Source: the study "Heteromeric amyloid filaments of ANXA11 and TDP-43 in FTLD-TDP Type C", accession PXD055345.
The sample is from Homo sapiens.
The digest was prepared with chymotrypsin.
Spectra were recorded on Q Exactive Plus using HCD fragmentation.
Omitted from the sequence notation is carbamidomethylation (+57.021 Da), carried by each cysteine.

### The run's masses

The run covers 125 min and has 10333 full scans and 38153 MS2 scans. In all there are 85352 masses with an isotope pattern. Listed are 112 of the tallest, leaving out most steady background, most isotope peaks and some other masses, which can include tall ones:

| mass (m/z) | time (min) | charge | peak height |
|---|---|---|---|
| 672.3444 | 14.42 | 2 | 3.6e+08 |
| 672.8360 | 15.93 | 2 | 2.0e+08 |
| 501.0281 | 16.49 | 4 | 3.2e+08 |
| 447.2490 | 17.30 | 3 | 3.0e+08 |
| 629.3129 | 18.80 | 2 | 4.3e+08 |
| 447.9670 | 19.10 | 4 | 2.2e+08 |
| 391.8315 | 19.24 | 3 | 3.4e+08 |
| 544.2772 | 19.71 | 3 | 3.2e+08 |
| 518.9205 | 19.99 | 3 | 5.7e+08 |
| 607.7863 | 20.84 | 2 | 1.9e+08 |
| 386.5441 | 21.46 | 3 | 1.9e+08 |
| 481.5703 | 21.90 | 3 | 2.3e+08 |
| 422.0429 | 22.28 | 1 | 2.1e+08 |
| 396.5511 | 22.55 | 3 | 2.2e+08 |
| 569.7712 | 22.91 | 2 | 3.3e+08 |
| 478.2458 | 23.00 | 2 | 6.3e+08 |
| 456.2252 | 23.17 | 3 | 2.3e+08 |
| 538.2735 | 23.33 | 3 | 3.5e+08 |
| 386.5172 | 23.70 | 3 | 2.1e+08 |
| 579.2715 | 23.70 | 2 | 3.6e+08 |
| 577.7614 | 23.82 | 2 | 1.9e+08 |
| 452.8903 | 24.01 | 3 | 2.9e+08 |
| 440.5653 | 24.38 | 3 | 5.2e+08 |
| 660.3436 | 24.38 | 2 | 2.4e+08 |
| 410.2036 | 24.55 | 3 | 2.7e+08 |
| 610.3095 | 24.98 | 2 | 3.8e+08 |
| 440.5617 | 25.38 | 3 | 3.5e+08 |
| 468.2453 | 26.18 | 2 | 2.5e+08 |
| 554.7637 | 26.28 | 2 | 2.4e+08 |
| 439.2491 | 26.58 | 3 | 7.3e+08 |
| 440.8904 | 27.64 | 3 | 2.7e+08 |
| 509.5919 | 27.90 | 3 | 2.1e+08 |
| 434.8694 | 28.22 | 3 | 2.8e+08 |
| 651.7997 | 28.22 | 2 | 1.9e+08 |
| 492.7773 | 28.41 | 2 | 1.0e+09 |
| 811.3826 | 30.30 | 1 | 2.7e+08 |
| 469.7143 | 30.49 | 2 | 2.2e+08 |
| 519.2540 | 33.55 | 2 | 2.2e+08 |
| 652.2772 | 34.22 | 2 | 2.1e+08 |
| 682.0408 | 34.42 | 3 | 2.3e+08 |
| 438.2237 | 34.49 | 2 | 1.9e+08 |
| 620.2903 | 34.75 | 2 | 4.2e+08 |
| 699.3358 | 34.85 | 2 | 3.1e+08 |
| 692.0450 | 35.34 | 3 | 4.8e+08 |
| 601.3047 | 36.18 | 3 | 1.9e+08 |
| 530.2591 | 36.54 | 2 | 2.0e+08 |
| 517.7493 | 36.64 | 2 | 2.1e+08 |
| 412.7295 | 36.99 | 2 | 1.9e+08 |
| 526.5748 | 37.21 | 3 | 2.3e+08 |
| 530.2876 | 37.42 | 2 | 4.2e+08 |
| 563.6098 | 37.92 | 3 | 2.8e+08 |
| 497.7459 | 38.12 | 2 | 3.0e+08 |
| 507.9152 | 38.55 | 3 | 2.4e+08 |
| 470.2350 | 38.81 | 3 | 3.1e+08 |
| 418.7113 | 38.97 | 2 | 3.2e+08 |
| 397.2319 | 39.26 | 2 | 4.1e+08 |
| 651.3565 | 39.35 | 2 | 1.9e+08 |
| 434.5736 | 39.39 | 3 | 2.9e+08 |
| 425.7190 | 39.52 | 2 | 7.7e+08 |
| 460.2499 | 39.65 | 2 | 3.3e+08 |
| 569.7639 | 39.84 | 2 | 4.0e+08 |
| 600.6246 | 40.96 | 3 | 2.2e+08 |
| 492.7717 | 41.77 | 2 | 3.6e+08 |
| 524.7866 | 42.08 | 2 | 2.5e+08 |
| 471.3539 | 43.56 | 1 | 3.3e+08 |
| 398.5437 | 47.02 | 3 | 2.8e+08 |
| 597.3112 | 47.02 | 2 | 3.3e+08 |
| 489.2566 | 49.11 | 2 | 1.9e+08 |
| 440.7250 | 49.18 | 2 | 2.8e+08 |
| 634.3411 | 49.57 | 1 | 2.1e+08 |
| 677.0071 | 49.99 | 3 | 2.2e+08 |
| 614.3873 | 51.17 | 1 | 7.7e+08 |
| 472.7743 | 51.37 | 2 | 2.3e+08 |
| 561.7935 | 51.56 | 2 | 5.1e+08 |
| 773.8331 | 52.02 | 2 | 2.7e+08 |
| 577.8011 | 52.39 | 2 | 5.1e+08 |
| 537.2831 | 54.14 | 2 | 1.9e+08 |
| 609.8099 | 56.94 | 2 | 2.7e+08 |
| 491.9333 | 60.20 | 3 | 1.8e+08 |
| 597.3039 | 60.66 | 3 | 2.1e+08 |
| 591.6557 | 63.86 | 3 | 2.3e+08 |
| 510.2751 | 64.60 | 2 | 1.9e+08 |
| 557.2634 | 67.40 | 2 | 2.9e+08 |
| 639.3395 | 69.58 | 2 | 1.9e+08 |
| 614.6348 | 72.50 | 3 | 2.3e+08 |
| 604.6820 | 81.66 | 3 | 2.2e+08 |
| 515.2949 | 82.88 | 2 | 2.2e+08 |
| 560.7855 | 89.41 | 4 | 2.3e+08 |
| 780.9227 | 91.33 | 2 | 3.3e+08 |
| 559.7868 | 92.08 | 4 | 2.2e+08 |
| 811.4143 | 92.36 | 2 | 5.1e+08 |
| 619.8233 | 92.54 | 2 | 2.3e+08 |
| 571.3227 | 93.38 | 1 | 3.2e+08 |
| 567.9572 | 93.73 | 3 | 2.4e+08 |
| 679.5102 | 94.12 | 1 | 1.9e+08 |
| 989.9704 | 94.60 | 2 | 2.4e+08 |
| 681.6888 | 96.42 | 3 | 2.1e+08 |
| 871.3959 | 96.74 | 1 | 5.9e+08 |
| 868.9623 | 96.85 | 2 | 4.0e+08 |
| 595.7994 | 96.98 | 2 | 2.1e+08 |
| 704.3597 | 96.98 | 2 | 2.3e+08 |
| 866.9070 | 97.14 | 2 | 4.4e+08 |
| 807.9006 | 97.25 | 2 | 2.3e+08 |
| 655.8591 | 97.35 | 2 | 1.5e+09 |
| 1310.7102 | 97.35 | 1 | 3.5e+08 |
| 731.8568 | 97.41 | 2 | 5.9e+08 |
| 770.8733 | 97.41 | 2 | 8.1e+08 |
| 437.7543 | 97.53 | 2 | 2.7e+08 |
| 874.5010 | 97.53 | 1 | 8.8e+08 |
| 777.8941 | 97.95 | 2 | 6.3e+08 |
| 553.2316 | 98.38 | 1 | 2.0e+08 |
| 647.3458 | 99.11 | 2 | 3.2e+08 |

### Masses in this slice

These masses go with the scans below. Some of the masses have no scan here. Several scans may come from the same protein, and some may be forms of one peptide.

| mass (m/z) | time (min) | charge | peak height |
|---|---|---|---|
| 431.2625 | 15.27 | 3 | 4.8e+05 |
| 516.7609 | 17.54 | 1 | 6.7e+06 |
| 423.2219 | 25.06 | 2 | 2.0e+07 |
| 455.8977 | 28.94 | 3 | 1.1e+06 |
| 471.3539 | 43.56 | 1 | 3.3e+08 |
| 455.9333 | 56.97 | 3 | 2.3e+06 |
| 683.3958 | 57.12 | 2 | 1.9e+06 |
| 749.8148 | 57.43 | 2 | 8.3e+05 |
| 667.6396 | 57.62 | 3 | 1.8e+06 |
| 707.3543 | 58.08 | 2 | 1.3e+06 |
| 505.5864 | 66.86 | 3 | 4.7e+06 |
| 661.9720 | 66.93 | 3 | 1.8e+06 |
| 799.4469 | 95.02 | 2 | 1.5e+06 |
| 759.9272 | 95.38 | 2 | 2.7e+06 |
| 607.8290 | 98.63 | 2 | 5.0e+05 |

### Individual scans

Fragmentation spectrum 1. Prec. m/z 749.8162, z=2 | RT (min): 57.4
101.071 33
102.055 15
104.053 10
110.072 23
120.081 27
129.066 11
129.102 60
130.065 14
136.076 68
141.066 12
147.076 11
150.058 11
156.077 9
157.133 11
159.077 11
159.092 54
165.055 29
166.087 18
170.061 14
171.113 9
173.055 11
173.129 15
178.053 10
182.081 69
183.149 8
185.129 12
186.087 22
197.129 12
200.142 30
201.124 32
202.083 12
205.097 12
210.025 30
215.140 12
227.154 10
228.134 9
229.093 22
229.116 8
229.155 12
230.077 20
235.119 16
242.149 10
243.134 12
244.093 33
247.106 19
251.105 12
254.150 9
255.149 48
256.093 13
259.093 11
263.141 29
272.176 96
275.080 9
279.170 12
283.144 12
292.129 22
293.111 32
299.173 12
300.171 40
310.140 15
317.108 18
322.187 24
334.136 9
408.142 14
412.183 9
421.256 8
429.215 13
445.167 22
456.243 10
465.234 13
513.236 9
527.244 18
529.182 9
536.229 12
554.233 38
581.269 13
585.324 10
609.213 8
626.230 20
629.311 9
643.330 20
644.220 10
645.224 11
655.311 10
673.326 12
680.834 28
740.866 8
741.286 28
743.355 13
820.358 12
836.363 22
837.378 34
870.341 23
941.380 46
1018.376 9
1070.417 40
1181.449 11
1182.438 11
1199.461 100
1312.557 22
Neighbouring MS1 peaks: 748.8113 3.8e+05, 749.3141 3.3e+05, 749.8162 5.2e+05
Identified fragments: 182.08: y1, 310.14: y2, 581.27: y4, 870.34: y6, 941.38: y7, 1070.42: y8, 1199.46: y9, 1312.56: y10, 300.17: b2, 429.22: b3, 292.13: y2-H2O, 293.11: y2-NH3, 408.14: y3-NH3, 1181.45: y9-H2O, 1182.44: y9-NH3, 272.18: a2, 101.07: Imm-Q, 102.06: Imm-E, 136.08: Imm-Y, 159.09: Imm-W
Best match: WLEEAECRDQY
Conf.: 0.99
Protein: Eukaryotic translation initiation factor 3 subunit B (EIF3B, P55884)

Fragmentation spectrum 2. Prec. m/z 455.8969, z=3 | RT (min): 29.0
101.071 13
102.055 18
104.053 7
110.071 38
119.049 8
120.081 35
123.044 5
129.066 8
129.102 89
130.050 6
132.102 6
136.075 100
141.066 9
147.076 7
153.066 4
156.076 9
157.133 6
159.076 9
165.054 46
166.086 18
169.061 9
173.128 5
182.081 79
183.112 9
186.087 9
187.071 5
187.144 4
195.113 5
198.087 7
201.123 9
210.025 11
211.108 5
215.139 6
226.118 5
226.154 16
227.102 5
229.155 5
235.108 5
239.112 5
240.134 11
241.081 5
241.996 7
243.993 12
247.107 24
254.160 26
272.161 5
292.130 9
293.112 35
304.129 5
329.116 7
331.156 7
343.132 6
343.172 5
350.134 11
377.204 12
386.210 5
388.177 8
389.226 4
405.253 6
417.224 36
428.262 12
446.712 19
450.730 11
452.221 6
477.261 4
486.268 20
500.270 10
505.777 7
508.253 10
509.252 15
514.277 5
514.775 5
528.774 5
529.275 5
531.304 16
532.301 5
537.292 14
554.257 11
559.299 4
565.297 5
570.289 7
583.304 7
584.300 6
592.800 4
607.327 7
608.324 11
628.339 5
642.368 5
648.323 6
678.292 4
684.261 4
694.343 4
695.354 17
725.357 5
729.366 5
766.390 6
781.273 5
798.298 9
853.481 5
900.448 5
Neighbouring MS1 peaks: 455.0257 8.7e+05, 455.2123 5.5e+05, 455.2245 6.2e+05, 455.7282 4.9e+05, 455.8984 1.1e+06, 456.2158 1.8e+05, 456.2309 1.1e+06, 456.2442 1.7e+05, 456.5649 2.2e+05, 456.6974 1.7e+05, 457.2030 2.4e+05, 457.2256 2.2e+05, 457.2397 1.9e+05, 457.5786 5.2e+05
Identified fragments: 182.08: y1, 254.16: b2, 417.22: b3, 514.28: b4, 642.37: b5, 386.21: b6++, 900.45: b7, 450.73: b7++, 500.27: b8++, 528.77: b9++, 592.80: b10++, 292.13: y2-H2O, 293.11: y2-NH3, 350.13: y3-NH3, 377.20: b6-H2O++, 584.30: b10-NH3++, 389.23: a3, 486.27: internal PYPK, 583.30: internal PKEEV, 101.07: Imm-Q, 102.06: Imm-E, 136.08: Imm-Y, 529.28: b9++ M+1
Best match: RPYPKEEVGQY
Conf.: 0.99
Protein: Putative peptidyl-tRNA hydrolase PTRHD1 (PTRHD1, Q6GMV3)

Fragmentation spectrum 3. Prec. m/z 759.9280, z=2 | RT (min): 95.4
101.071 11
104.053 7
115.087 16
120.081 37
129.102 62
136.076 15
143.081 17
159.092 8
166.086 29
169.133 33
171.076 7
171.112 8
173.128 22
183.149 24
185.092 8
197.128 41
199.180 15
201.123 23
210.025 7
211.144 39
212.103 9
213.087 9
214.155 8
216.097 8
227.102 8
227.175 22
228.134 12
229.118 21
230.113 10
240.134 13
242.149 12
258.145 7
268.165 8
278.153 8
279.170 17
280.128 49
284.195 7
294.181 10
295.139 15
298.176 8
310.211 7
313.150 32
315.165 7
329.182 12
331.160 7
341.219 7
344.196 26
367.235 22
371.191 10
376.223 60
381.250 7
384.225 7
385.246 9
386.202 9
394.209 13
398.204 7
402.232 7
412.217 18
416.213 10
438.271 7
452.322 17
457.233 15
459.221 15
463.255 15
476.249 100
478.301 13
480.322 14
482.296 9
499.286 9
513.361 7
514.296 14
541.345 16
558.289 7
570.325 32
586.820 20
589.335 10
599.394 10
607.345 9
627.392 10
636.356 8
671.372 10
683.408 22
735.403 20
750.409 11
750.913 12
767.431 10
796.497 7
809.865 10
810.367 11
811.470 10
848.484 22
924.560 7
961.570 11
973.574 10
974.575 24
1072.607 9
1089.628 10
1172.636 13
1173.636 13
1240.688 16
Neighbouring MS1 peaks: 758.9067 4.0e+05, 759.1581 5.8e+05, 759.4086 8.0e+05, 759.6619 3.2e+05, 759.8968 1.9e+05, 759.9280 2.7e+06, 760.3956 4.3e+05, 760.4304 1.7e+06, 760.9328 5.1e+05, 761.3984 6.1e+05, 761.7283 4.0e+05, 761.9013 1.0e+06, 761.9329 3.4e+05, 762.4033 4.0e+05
Identified fragments: 166.09: y1, 279.17: y2, 478.30: y4, 607.35: y5, 735.40: y7, 848.48: y8, 961.57: y9, 1089.63: y10, 143.08: b2, 230.11: b3, 331.16: b4, 558.29: b6, 671.37: b7, 1240.69: b13, 589.34: y5-H2O, 1072.61: y10-NH3, 212.10: b3-H2O, 313.15: b4-H2O, 412.22: b5-H2O, 767.43: b8-NH3, 115.09: a2, 242.15: internal LGA, 284.20: internal ILG, 329.18: internal TVQ, 341.22: internal VQI, 371.19: internal LGAE, 386.20: internal GAEK, 416.21: internal STVQ, 101.07: Imm-Q, 120.08: Imm-F
Best match: AASTVQILGAEKALF
Conf.: 0.99
Protein: Nucleolar protein 58 (NOP58, Q9Y2X3)

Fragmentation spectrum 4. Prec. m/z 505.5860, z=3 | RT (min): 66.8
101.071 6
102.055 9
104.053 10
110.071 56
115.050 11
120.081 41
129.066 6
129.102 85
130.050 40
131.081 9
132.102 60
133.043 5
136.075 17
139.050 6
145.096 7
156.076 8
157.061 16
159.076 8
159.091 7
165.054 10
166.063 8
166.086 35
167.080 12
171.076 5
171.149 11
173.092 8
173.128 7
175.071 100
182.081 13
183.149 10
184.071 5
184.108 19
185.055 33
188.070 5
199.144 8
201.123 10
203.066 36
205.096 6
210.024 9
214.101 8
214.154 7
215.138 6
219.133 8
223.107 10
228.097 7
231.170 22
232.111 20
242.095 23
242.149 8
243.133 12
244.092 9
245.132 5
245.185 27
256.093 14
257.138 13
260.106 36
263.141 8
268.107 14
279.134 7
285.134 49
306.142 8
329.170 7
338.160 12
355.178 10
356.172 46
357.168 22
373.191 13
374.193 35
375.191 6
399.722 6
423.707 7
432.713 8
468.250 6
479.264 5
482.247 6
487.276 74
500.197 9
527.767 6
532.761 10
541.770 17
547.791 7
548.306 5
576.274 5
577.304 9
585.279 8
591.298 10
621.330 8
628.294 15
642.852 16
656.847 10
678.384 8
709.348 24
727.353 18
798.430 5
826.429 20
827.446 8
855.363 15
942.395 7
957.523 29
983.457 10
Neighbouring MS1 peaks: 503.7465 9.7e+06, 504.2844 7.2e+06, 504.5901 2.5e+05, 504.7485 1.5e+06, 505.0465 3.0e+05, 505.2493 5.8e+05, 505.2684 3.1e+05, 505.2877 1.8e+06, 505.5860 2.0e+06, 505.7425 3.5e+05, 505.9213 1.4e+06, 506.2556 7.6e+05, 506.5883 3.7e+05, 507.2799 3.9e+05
Identified fragments: 132.10: y1, 231.17: y2, 957.52: y9, 479.26: y9++, 547.79: y10++, 621.33: y11++, 656.85: y12++, 203.07: b2, 185.06: b2-H2O, 256.09: b3-H2O, 175.07: a2, 306.14: internal SAF, 356.17: internal AFH, 500.20: internal PDTGE, 628.29: internal PDTGEK, 102.06: Imm-E, 110.07: Imm-H, 120.08: Imm-F
Best match: DSAFHPDTGEKVVL
Conf.: 0.90
Protein: Sideroflexin-3 (SFXN3, Q9BWM7)

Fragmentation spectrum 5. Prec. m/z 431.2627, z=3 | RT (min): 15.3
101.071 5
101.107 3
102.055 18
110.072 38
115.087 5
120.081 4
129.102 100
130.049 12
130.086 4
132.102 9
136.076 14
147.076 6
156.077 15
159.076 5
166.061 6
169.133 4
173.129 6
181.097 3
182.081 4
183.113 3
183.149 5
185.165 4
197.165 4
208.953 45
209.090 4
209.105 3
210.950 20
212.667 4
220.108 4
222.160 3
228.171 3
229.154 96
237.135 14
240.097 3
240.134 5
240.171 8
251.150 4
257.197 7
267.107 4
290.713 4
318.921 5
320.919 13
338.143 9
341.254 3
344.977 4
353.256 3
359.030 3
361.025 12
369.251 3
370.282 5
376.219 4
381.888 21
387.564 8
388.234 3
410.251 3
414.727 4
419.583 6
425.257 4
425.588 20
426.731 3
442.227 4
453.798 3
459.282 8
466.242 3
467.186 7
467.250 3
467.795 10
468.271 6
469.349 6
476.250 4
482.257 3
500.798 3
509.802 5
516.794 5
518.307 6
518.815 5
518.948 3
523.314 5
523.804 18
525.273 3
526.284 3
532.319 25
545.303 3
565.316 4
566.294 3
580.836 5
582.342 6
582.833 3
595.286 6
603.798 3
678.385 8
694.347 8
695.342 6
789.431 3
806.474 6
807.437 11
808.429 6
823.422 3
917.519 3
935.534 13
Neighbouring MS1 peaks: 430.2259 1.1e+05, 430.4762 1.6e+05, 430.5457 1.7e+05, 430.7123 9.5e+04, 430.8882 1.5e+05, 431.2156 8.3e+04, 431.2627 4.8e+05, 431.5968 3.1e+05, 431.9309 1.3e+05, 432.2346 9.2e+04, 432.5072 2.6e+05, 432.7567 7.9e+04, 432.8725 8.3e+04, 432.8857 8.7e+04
Identified fragments: 132.10: y1, 229.15: y2, 566.29: y5, 695.34: y6, 823.42: y7, 582.34: y10++, 257.20: b2, 129.10: b2++, 370.28: b3, 469.35: b4, 467.80: b8++, 532.32: b9++, 580.84: b10++, 240.17: b2-NH3, 353.26: b3-NH3, 290.71: b5-NH3++, 459.28: b8-NH3++, 523.31: b9-H2O++, 523.80: b9-NH3++, 101.11: a1, 425.26: parent-H2O+++, 425.59: parent-NH3+++, 209.11: internal AH, 228.17: internal VK, 267.11: internal HE, 338.14: internal EAH, 341.25: internal KIV, 466.24: internal KEAH, 467.19: internal EAHE, 102.06: Imm-E, 110.07: Imm-H
Best match: KKIVKEAHEPL
Conf.: 0.99
Protein: Nucleolar protein 58 (NOP58, Q9Y2X3)

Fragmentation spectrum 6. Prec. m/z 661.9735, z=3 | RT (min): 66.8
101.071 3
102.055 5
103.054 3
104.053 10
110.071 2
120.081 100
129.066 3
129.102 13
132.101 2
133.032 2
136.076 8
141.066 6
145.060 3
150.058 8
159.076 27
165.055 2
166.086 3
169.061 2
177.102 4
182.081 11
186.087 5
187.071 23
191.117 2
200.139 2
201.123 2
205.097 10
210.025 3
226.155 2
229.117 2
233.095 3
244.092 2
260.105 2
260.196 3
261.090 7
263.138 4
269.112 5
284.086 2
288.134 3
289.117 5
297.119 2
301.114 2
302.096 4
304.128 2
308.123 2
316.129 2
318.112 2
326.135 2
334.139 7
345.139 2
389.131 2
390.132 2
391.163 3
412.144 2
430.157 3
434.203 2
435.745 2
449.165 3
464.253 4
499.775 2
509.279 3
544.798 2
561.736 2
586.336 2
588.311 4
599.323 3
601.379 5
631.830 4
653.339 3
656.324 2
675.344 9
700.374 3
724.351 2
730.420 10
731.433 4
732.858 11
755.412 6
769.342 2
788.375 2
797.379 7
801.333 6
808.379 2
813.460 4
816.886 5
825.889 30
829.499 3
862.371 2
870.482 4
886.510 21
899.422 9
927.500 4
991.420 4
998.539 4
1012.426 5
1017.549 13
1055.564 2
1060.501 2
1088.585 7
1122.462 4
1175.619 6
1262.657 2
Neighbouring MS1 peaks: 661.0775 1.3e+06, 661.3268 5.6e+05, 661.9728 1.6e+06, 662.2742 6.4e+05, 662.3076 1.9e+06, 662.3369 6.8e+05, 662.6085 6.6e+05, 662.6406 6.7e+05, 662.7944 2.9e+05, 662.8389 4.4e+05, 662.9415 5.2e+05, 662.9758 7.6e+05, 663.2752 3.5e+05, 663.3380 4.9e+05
Identified fragments: 132.10: y1, 260.20: y2, 601.38: y5, 730.42: y6, 886.51: y8, 1017.55: y9, 509.28: y9++, 1088.59: y10, 544.80: y10++, 1175.62: y11, 588.31: y11++, 1262.66: y12, 631.83: y12++, 675.34: y13++, 732.86: y14++, 797.38: y15++, 825.89: y16++, 899.42: y17++, 187.07: b2, 334.14: b3, 391.16: b4, 724.35: y14-NH3++, 788.38: y15-H2O++, 816.89: y16-H2O++, 169.06: b2-H2O, 316.13: b3-H2O, 159.08: a2, 177.10: internal FG-CO, 200.14: internal AK, 201.12: internal VE-CO, 205.10: internal FG, 229.12: internal VE, 244.09: internal EN, 260.11: internal AMG, 284.09: internal GED-H2O, 302.10: internal GED, 389.13: internal GEDS, 449.17: internal FGED, 102.06: Imm-E, 104.05: Imm-M, 120.08: Imm-F
Best match: DAFGEDSSSAMGVENRAKL
Conf.: 0.99
Protein: Nucleolar protein 58 (NOP58, Q9Y2X3)

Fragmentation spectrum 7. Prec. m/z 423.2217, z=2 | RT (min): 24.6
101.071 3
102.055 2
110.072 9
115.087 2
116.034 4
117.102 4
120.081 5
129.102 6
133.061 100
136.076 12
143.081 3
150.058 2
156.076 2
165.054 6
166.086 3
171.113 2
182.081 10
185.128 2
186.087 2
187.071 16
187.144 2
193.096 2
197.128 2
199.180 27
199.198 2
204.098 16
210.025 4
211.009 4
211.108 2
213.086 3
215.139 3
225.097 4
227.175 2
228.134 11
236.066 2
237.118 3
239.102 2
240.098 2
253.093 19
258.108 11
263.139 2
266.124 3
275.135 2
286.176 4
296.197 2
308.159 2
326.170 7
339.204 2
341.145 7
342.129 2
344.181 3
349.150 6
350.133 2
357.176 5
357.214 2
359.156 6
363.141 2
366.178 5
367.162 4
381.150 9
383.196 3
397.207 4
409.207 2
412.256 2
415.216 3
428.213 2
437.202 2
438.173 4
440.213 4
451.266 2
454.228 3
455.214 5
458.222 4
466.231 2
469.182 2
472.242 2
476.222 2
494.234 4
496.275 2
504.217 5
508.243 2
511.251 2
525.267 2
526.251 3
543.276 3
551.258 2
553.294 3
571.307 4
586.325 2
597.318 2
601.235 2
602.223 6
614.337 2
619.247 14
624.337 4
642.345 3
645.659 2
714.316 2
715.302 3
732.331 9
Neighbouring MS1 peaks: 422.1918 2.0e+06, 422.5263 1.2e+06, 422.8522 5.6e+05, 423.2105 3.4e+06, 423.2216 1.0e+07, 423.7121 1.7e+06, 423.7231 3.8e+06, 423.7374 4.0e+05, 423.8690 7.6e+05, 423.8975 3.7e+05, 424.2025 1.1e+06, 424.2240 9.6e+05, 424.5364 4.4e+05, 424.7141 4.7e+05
Identified fragments: 133.06: y1, 204.10: y2, 275.14: y3, 228.13: b2, 357.18: b3, 458.22: b4, 571.31: b5, 642.35: b6, 116.03: y1-NH3, 186.09: y2-H2O, 187.07: y2-NH3, 258.11: y3-NH3, 472.24: y5-NH3, 211.11: b2-NH3, 440.21: b4-H2O, 553.29: b5-H2O, 624.34: b6-H2O, 286.18: internal TLA, 326.17: internal ETL-H2O, 341.15: internal QET-H2O, 344.18: internal ETL, 357.21: internal TLAA, 359.16: internal QET, 415.22: internal ETLA, 101.07: Imm-Q, 102.06: Imm-E
Best match: VQETLAAN
Conf.: 0.99
Protein: Chymotrypsinogen B (P00767, Bos taurus), a common contaminant

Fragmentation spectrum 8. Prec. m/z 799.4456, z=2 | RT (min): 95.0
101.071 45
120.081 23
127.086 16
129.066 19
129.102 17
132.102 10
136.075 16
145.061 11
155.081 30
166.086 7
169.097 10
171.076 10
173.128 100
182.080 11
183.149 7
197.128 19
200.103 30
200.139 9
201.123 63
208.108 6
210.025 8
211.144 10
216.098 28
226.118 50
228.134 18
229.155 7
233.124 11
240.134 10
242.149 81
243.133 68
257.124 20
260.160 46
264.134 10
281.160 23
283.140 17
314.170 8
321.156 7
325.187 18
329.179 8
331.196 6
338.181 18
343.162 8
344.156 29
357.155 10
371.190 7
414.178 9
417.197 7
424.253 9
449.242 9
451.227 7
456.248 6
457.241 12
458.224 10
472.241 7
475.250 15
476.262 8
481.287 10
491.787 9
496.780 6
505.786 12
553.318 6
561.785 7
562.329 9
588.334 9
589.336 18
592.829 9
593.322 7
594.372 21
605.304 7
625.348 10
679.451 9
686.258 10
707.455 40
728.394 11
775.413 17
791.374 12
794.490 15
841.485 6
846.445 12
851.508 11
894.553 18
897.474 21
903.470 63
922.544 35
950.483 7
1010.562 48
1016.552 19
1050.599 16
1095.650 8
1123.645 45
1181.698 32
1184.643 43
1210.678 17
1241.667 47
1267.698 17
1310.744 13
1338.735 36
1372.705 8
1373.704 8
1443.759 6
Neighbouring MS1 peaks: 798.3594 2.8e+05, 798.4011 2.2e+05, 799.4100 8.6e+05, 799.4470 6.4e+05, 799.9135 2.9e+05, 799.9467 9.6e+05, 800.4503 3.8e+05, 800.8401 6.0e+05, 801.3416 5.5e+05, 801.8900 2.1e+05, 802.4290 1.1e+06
Identified fragments: 132.10: y1, 260.16: y2, 331.20: y3, 475.25: y5, 588.33: y6, 1181.70: y11, 201.12: b2, 417.20: b4, 897.47: b8, 449.24: b8++, 1010.56: b9, 505.79: b9++, 1123.65: b10, 562.33: b10++, 1210.68: b11, 1267.70: b12, 1338.74: b13, 242.15: y2-H2O, 243.13: y2-NH3, 314.17: y3-NH3, 371.19: y4-NH3, 457.24: y5-H2O, 458.22: y5-NH3, 496.78: b9-H2O++, 553.32: b10-H2O++, 625.35: b12-H2O++, 173.13: a2, 1095.65: a10, 1310.74: a13, 216.10: internal SGA, 257.12: internal GAQ, 329.18: internal LSGA, 344.16: internal SGAQ, 481.29: internal PRNL, 594.37: internal PRNLL, 707.46: internal PRNLLL, 101.07: Imm-Q
Best match: TVTDPRNLLLSGAQL
Conf.: 0.99
Protein: Sideroflexin-3 (SFXN3, Q9BWM7)

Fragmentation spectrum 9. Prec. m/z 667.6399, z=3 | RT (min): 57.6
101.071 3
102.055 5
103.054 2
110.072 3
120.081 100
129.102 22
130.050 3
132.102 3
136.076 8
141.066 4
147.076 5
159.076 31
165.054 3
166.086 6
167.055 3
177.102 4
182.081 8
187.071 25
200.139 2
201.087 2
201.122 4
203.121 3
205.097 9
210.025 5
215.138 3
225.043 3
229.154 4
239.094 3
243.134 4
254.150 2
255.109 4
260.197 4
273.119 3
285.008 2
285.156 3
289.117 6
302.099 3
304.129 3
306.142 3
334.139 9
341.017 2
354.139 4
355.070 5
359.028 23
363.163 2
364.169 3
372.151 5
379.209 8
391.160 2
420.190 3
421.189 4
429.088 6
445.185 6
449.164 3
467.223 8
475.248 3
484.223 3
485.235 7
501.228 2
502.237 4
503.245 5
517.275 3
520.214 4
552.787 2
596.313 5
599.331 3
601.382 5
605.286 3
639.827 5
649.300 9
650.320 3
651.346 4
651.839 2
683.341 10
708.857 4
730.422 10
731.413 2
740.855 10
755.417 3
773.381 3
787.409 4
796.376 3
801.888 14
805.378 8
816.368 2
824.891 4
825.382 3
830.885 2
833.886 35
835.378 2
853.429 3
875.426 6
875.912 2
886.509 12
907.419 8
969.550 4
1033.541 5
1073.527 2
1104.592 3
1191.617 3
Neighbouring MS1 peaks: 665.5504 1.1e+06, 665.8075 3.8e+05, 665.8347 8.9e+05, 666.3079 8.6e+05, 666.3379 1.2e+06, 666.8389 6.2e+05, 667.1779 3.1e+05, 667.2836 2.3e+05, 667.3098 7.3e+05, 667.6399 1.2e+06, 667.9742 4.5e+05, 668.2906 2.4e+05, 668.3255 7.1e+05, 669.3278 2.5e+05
Identified fragments: 132.10: y1, 260.20: y2, 601.38: y5, 730.42: y6, 886.51: y8, 1033.54: y9, 517.28: y9++, 1104.59: y10, 1191.62: y11, 596.31: y11++, 639.83: y12++, 683.34: y13++, 740.86: y14++, 805.38: y15++, 833.89: y16++, 907.42: y17++, 605.29: y17+++, 187.07: b2, 334.14: b3, 391.16: b4, 969.55: y9-CH4SO, 651.35: y13-CH4SO++, 708.86: y14-CH4SO++, 773.38: y15-CH4SO++, 796.38: y15-H2O++, 801.89: y16-CH4SO++, 824.89: y16-H2O++, 825.38: y16-NH3++, 875.43: y17-CH4SO++, 159.08: a2, 306.14: a3, 363.16: a4, 177.10: internal FG-CO, 200.14: internal AK, 205.10: internal FG, 302.10: internal GED, 449.16: internal FGED, 102.06: Imm-E, 120.08: Imm-F
Best match: DAFGEDSSSAM[Oxidation]GVENRAKL at M+1
Conf.: 0.99
Protein: Nucleolar protein 58 (NOP58, Q9Y2X3)

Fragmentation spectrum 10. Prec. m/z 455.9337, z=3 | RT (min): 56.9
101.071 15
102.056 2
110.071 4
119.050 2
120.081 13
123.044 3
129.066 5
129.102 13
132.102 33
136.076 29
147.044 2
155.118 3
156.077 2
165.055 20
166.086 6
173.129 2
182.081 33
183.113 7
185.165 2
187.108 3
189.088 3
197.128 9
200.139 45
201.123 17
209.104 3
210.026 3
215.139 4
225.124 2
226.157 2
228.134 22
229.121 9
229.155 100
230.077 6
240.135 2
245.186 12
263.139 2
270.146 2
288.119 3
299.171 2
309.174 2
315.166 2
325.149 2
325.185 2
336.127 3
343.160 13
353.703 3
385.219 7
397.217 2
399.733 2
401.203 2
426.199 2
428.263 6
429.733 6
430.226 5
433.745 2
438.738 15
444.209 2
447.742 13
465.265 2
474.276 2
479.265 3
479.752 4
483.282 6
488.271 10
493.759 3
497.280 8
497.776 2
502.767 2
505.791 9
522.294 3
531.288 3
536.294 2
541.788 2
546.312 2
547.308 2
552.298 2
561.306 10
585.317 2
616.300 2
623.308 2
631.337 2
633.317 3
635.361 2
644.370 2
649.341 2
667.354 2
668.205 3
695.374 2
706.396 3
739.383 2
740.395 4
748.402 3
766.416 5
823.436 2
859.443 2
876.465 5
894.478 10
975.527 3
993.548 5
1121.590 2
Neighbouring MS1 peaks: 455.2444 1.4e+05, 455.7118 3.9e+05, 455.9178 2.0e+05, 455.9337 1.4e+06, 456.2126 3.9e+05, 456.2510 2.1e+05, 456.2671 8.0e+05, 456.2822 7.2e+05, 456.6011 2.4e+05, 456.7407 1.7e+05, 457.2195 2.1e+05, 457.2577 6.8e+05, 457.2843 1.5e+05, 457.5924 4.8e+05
Identified fragments: 132.10: y1, 245.19: y2, 228.13: b2, 299.17: b3, 635.36: b6, 706.40: b7, 353.70: b7++, 397.22: b8++, 894.48: b9, 447.74: b9++, 993.55: b10, 497.28: b10++, 561.31: b11++, 546.31: b5-H2O, 876.47: b9-H2O, 438.74: b9-H2O++, 975.53: b10-H2O, 488.27: b10-H2O++, 552.30: b11-H2O++, 200.14: a2, 101.07: Imm-Q, 110.07: Imm-H
Best match: NLAKHAASTVQIL
Conf.: 0.99
Protein: Nucleolar protein 58 (NOP58, Q9Y2X3)

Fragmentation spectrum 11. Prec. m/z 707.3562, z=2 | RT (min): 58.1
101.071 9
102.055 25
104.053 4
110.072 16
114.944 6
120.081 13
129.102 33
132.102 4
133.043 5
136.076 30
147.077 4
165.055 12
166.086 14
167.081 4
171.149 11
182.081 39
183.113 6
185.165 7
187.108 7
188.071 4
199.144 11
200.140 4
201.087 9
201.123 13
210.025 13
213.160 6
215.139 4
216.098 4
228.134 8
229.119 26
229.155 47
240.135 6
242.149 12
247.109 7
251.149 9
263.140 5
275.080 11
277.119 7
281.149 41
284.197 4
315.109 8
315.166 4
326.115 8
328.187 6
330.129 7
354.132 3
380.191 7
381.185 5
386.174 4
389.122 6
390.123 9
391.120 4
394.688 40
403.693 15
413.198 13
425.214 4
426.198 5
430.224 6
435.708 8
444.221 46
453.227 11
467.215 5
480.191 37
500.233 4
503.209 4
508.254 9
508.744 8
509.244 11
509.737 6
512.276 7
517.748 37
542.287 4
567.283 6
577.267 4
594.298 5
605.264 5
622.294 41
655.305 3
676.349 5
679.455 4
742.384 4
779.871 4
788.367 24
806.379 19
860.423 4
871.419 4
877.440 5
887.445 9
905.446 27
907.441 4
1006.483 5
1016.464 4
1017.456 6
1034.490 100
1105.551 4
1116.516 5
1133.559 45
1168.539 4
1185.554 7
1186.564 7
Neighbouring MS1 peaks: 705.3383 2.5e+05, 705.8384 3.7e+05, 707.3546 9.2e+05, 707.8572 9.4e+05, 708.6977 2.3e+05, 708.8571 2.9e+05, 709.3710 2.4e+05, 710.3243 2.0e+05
Identified fragments: 182.08: y1, 281.15: y2, 251.15: b2, 380.19: b3, 508.25: b4, 622.29: b5, 806.38: b7, 403.69: b7++, 905.45: b8, 453.23: b8++, 1034.49: b9, 517.75: b9++, 1133.56: b10, 567.28: b10++, 263.14: y2-H2O, 605.26: b5-NH3, 788.37: b7-H2O, 394.69: b7-H2O++, 887.45: b8-H2O, 444.22: b8-H2O++, 1017.46: b9-NH3, 508.74: b9-H2O++, 594.30: a5, 171.15: internal VV-CO, 187.11: internal SV, 199.14: internal VV, 201.12: internal VE-CO, 229.12: internal VE, 328.19: internal VEV, 101.07: Imm-Q, 102.06: Imm-E, 110.07: Imm-H, 136.08: Imm-Y
Best match: IHEQNPSVEVVY
Conf.: 0.99
Protein: Sideroflexin-3 (SFXN3, Q9BWM7)

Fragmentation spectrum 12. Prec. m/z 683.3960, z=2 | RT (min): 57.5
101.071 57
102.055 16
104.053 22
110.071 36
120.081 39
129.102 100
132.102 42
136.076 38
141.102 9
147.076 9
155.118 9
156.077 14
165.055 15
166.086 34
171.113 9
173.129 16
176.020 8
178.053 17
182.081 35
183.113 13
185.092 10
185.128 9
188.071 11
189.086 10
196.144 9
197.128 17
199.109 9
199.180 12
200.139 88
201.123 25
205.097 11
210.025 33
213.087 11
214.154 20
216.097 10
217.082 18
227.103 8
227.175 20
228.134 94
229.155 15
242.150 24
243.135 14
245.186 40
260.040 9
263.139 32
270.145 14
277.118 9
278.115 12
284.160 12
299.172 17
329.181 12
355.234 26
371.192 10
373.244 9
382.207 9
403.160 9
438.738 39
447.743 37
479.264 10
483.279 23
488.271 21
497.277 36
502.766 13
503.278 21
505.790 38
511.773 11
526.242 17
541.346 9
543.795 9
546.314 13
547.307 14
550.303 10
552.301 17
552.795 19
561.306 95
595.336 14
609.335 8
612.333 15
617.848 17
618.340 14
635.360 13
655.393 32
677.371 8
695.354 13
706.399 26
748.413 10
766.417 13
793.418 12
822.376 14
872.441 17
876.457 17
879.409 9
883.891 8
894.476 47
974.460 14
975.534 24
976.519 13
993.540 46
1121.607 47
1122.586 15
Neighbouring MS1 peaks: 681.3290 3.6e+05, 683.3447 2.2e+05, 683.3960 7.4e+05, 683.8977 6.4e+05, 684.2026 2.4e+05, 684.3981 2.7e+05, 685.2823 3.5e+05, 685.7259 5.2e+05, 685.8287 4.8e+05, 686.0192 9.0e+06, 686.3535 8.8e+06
The same neutral mass as scan 10, in a different charge state. The peaks in common include that scan's b7, b9, b9++, b10, b10++, b11++, y1 and y2.
Identified fragments: 132.10: y1, 245.19: y2, 373.24: y3, 228.13: b2, 299.17: b3, 635.36: b6, 706.40: b7, 894.48: b9, 447.74: b9++, 993.54: b10, 497.28: b10++, 1121.61: b11, 561.31: b11++, 617.85: b12++, 227.18: y2-H2O, 355.23: y3-H2O, 546.31: b5-H2O, 618.34: b6-NH3, 438.74: b9-H2O++, 975.53: b10-H2O, 976.52: b10-NH3, 488.27: b10-H2O++, 552.30: b11-H2O++, 552.80: b11-NH3++, 609.34: b12-NH3++, 200.14: a2, 173.13: internal TV-CO, 183.11: internal TV-H2O, 185.13: internal LA, 189.09: internal ST, 201.12: internal TV, 214.15: internal QI-CO, 242.15: internal QI, 329.18: internal TVQ, 101.07: Imm-Q, 110.07: Imm-H
Best match: NLAKHAASTVQIL
Conf.: 0.99
Protein: Nucleolar protein 58 (NOP58, Q9Y2X3)

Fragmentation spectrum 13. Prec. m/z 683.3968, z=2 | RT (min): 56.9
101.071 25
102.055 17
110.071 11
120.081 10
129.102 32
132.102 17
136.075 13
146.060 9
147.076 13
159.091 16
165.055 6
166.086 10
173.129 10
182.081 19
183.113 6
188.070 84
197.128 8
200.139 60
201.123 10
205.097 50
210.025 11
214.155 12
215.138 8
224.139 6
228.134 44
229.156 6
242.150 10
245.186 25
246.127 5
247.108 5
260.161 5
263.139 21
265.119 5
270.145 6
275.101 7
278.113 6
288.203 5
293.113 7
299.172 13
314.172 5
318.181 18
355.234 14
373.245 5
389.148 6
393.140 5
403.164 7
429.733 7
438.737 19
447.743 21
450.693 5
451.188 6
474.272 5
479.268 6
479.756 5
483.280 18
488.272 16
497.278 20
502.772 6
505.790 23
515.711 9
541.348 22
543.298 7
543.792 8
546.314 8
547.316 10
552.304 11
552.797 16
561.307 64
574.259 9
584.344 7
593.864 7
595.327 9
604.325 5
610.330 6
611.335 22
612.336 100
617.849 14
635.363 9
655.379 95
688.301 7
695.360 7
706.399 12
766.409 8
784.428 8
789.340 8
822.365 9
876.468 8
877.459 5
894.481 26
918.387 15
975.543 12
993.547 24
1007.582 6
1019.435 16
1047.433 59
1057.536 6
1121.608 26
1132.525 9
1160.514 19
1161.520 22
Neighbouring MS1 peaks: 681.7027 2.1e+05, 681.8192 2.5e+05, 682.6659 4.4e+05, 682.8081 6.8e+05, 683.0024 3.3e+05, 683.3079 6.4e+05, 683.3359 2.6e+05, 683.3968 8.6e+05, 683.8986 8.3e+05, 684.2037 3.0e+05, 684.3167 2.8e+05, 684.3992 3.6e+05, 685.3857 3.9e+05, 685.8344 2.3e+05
The same neutral mass as scan 10, in a different charge state and at about the same time. Shared peaks include that scan's b7, b9, b9++, b10, b10++, b11++, y1 and y2.
Identified fragments: 132.10: y1, 245.19: y2, 373.25: y3, 228.13: b2, 299.17: b3, 635.36: b6, 706.40: b7, 894.48: b9, 447.74: b9++, 993.55: b10, 497.28: b10++, 1121.61: b11, 561.31: b11++, 617.85: b12++, 355.23: y3-H2O, 546.31: b5-H2O, 876.47: b9-H2O, 877.46: b9-NH3, 438.74: b9-H2O++, 975.54: b10-H2O, 488.27: b10-H2O++, 552.30: b11-H2O++, 552.80: b11-NH3++, 200.14: a2, 101.07: Imm-Q, 110.07: Imm-H
Best match: NLAKHAASTVQIL
Conf.: 0.99
Protein: Nucleolar protein 58 (NOP58, Q9Y2X3)

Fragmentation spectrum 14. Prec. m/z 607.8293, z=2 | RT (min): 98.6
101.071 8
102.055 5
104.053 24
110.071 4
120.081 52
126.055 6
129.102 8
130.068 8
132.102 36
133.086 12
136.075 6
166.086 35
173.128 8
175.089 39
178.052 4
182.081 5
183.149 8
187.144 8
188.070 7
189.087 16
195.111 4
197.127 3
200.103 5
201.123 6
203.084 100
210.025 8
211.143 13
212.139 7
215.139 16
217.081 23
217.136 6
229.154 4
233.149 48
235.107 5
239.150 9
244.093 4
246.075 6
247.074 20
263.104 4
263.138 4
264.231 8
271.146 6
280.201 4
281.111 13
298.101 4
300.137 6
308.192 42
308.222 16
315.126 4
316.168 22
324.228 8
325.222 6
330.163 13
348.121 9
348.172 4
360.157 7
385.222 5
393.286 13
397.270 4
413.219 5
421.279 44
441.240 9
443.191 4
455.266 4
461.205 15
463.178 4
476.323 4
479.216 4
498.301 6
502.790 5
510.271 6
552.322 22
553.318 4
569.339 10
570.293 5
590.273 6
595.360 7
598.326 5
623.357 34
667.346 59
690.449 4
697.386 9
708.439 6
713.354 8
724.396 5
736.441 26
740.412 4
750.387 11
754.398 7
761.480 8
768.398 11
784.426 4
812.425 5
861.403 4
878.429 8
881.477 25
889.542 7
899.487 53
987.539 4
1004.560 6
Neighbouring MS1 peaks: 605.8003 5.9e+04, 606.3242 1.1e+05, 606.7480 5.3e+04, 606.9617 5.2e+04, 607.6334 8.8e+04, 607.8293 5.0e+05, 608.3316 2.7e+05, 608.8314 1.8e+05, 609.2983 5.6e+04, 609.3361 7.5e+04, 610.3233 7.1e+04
Identified fragments: 132.10: y1, 233.15: y2, 348.17: y3, 479.22: y4, 899.49: y8, 203.08: b2, 316.17: b3, 413.22: b4, 510.27: b5, 623.36: b6, 736.44: b7, 215.14: y2-H2O, 330.16: y3-H2O, 461.21: y4-H2O, 784.43: y7-H2O, 881.48: y8-H2O, 175.09: a2, 595.36: a6, 324.23: internal PLI, 348.12: internal MDT, 360.16: internal IMD, 421.28: internal IPPL, 455.27: internal PLIM, 552.32: internal PPLIM, 570.29: internal PLIMD, 667.35: internal PPLIMD, 104.05: Imm-M
Best match: MAIPPLIMDTL
Conf.: 0.99
Protein: Sideroflexin-3 (SFXN3, Q9BWM7)

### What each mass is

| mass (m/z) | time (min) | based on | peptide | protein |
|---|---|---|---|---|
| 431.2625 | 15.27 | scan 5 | KKIVKEAHEPL | NOP58 |
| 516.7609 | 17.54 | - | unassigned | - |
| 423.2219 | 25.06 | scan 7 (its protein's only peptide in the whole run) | VQETLAAN | Chymotrypsinogen B (P00767) of Bos taurus, a contaminant (rests on one peptide) |
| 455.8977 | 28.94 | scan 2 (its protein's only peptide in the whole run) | RPYPKEEVGQY | PTRHD1 (rests on one peptide) |
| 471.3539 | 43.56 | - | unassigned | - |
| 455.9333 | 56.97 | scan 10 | NLAKHAASTVQIL | NOP58 |
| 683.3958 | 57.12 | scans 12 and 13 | NLAKHAASTVQIL | NOP58 |
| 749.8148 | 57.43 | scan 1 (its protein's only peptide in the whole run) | WLEEAECRDQY | EIF3B (rests on one peptide) |
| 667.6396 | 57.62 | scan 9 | DAFGEDSSSAM[Oxidation]GVENRAKL at M+1 | NOP58 |
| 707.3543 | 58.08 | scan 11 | IHEQNPSVEVVY | SFXN3 |
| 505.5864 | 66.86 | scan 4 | DSAFHPDTGEKVVL | SFXN3 |
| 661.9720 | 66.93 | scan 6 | DAFGEDSSSAMGVENRAKL | NOP58 |
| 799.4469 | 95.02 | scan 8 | TVTDPRNLLLSGAQL | SFXN3 |
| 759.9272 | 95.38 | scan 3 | AASTVQILGAEKALF | NOP58 |
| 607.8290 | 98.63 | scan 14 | MAIPPLIMDTL | SFXN3 |

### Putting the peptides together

- Scans 3, 5, 6, 9, 10, 12 and 13: 4 peptides of Nucleolar protein 58 (NOP58, Q9Y2X3). These scans cover residues 77-87, 307-326 and 373-391 of its 529 residues.
- Scans 4, 8, 11 and 14: 4 peptides of Sideroflexin-3 (SFXN3, Q9BWM7). These scans cover residues 29-43, 75-88, 240-250 and 305-316 of its 321 residues.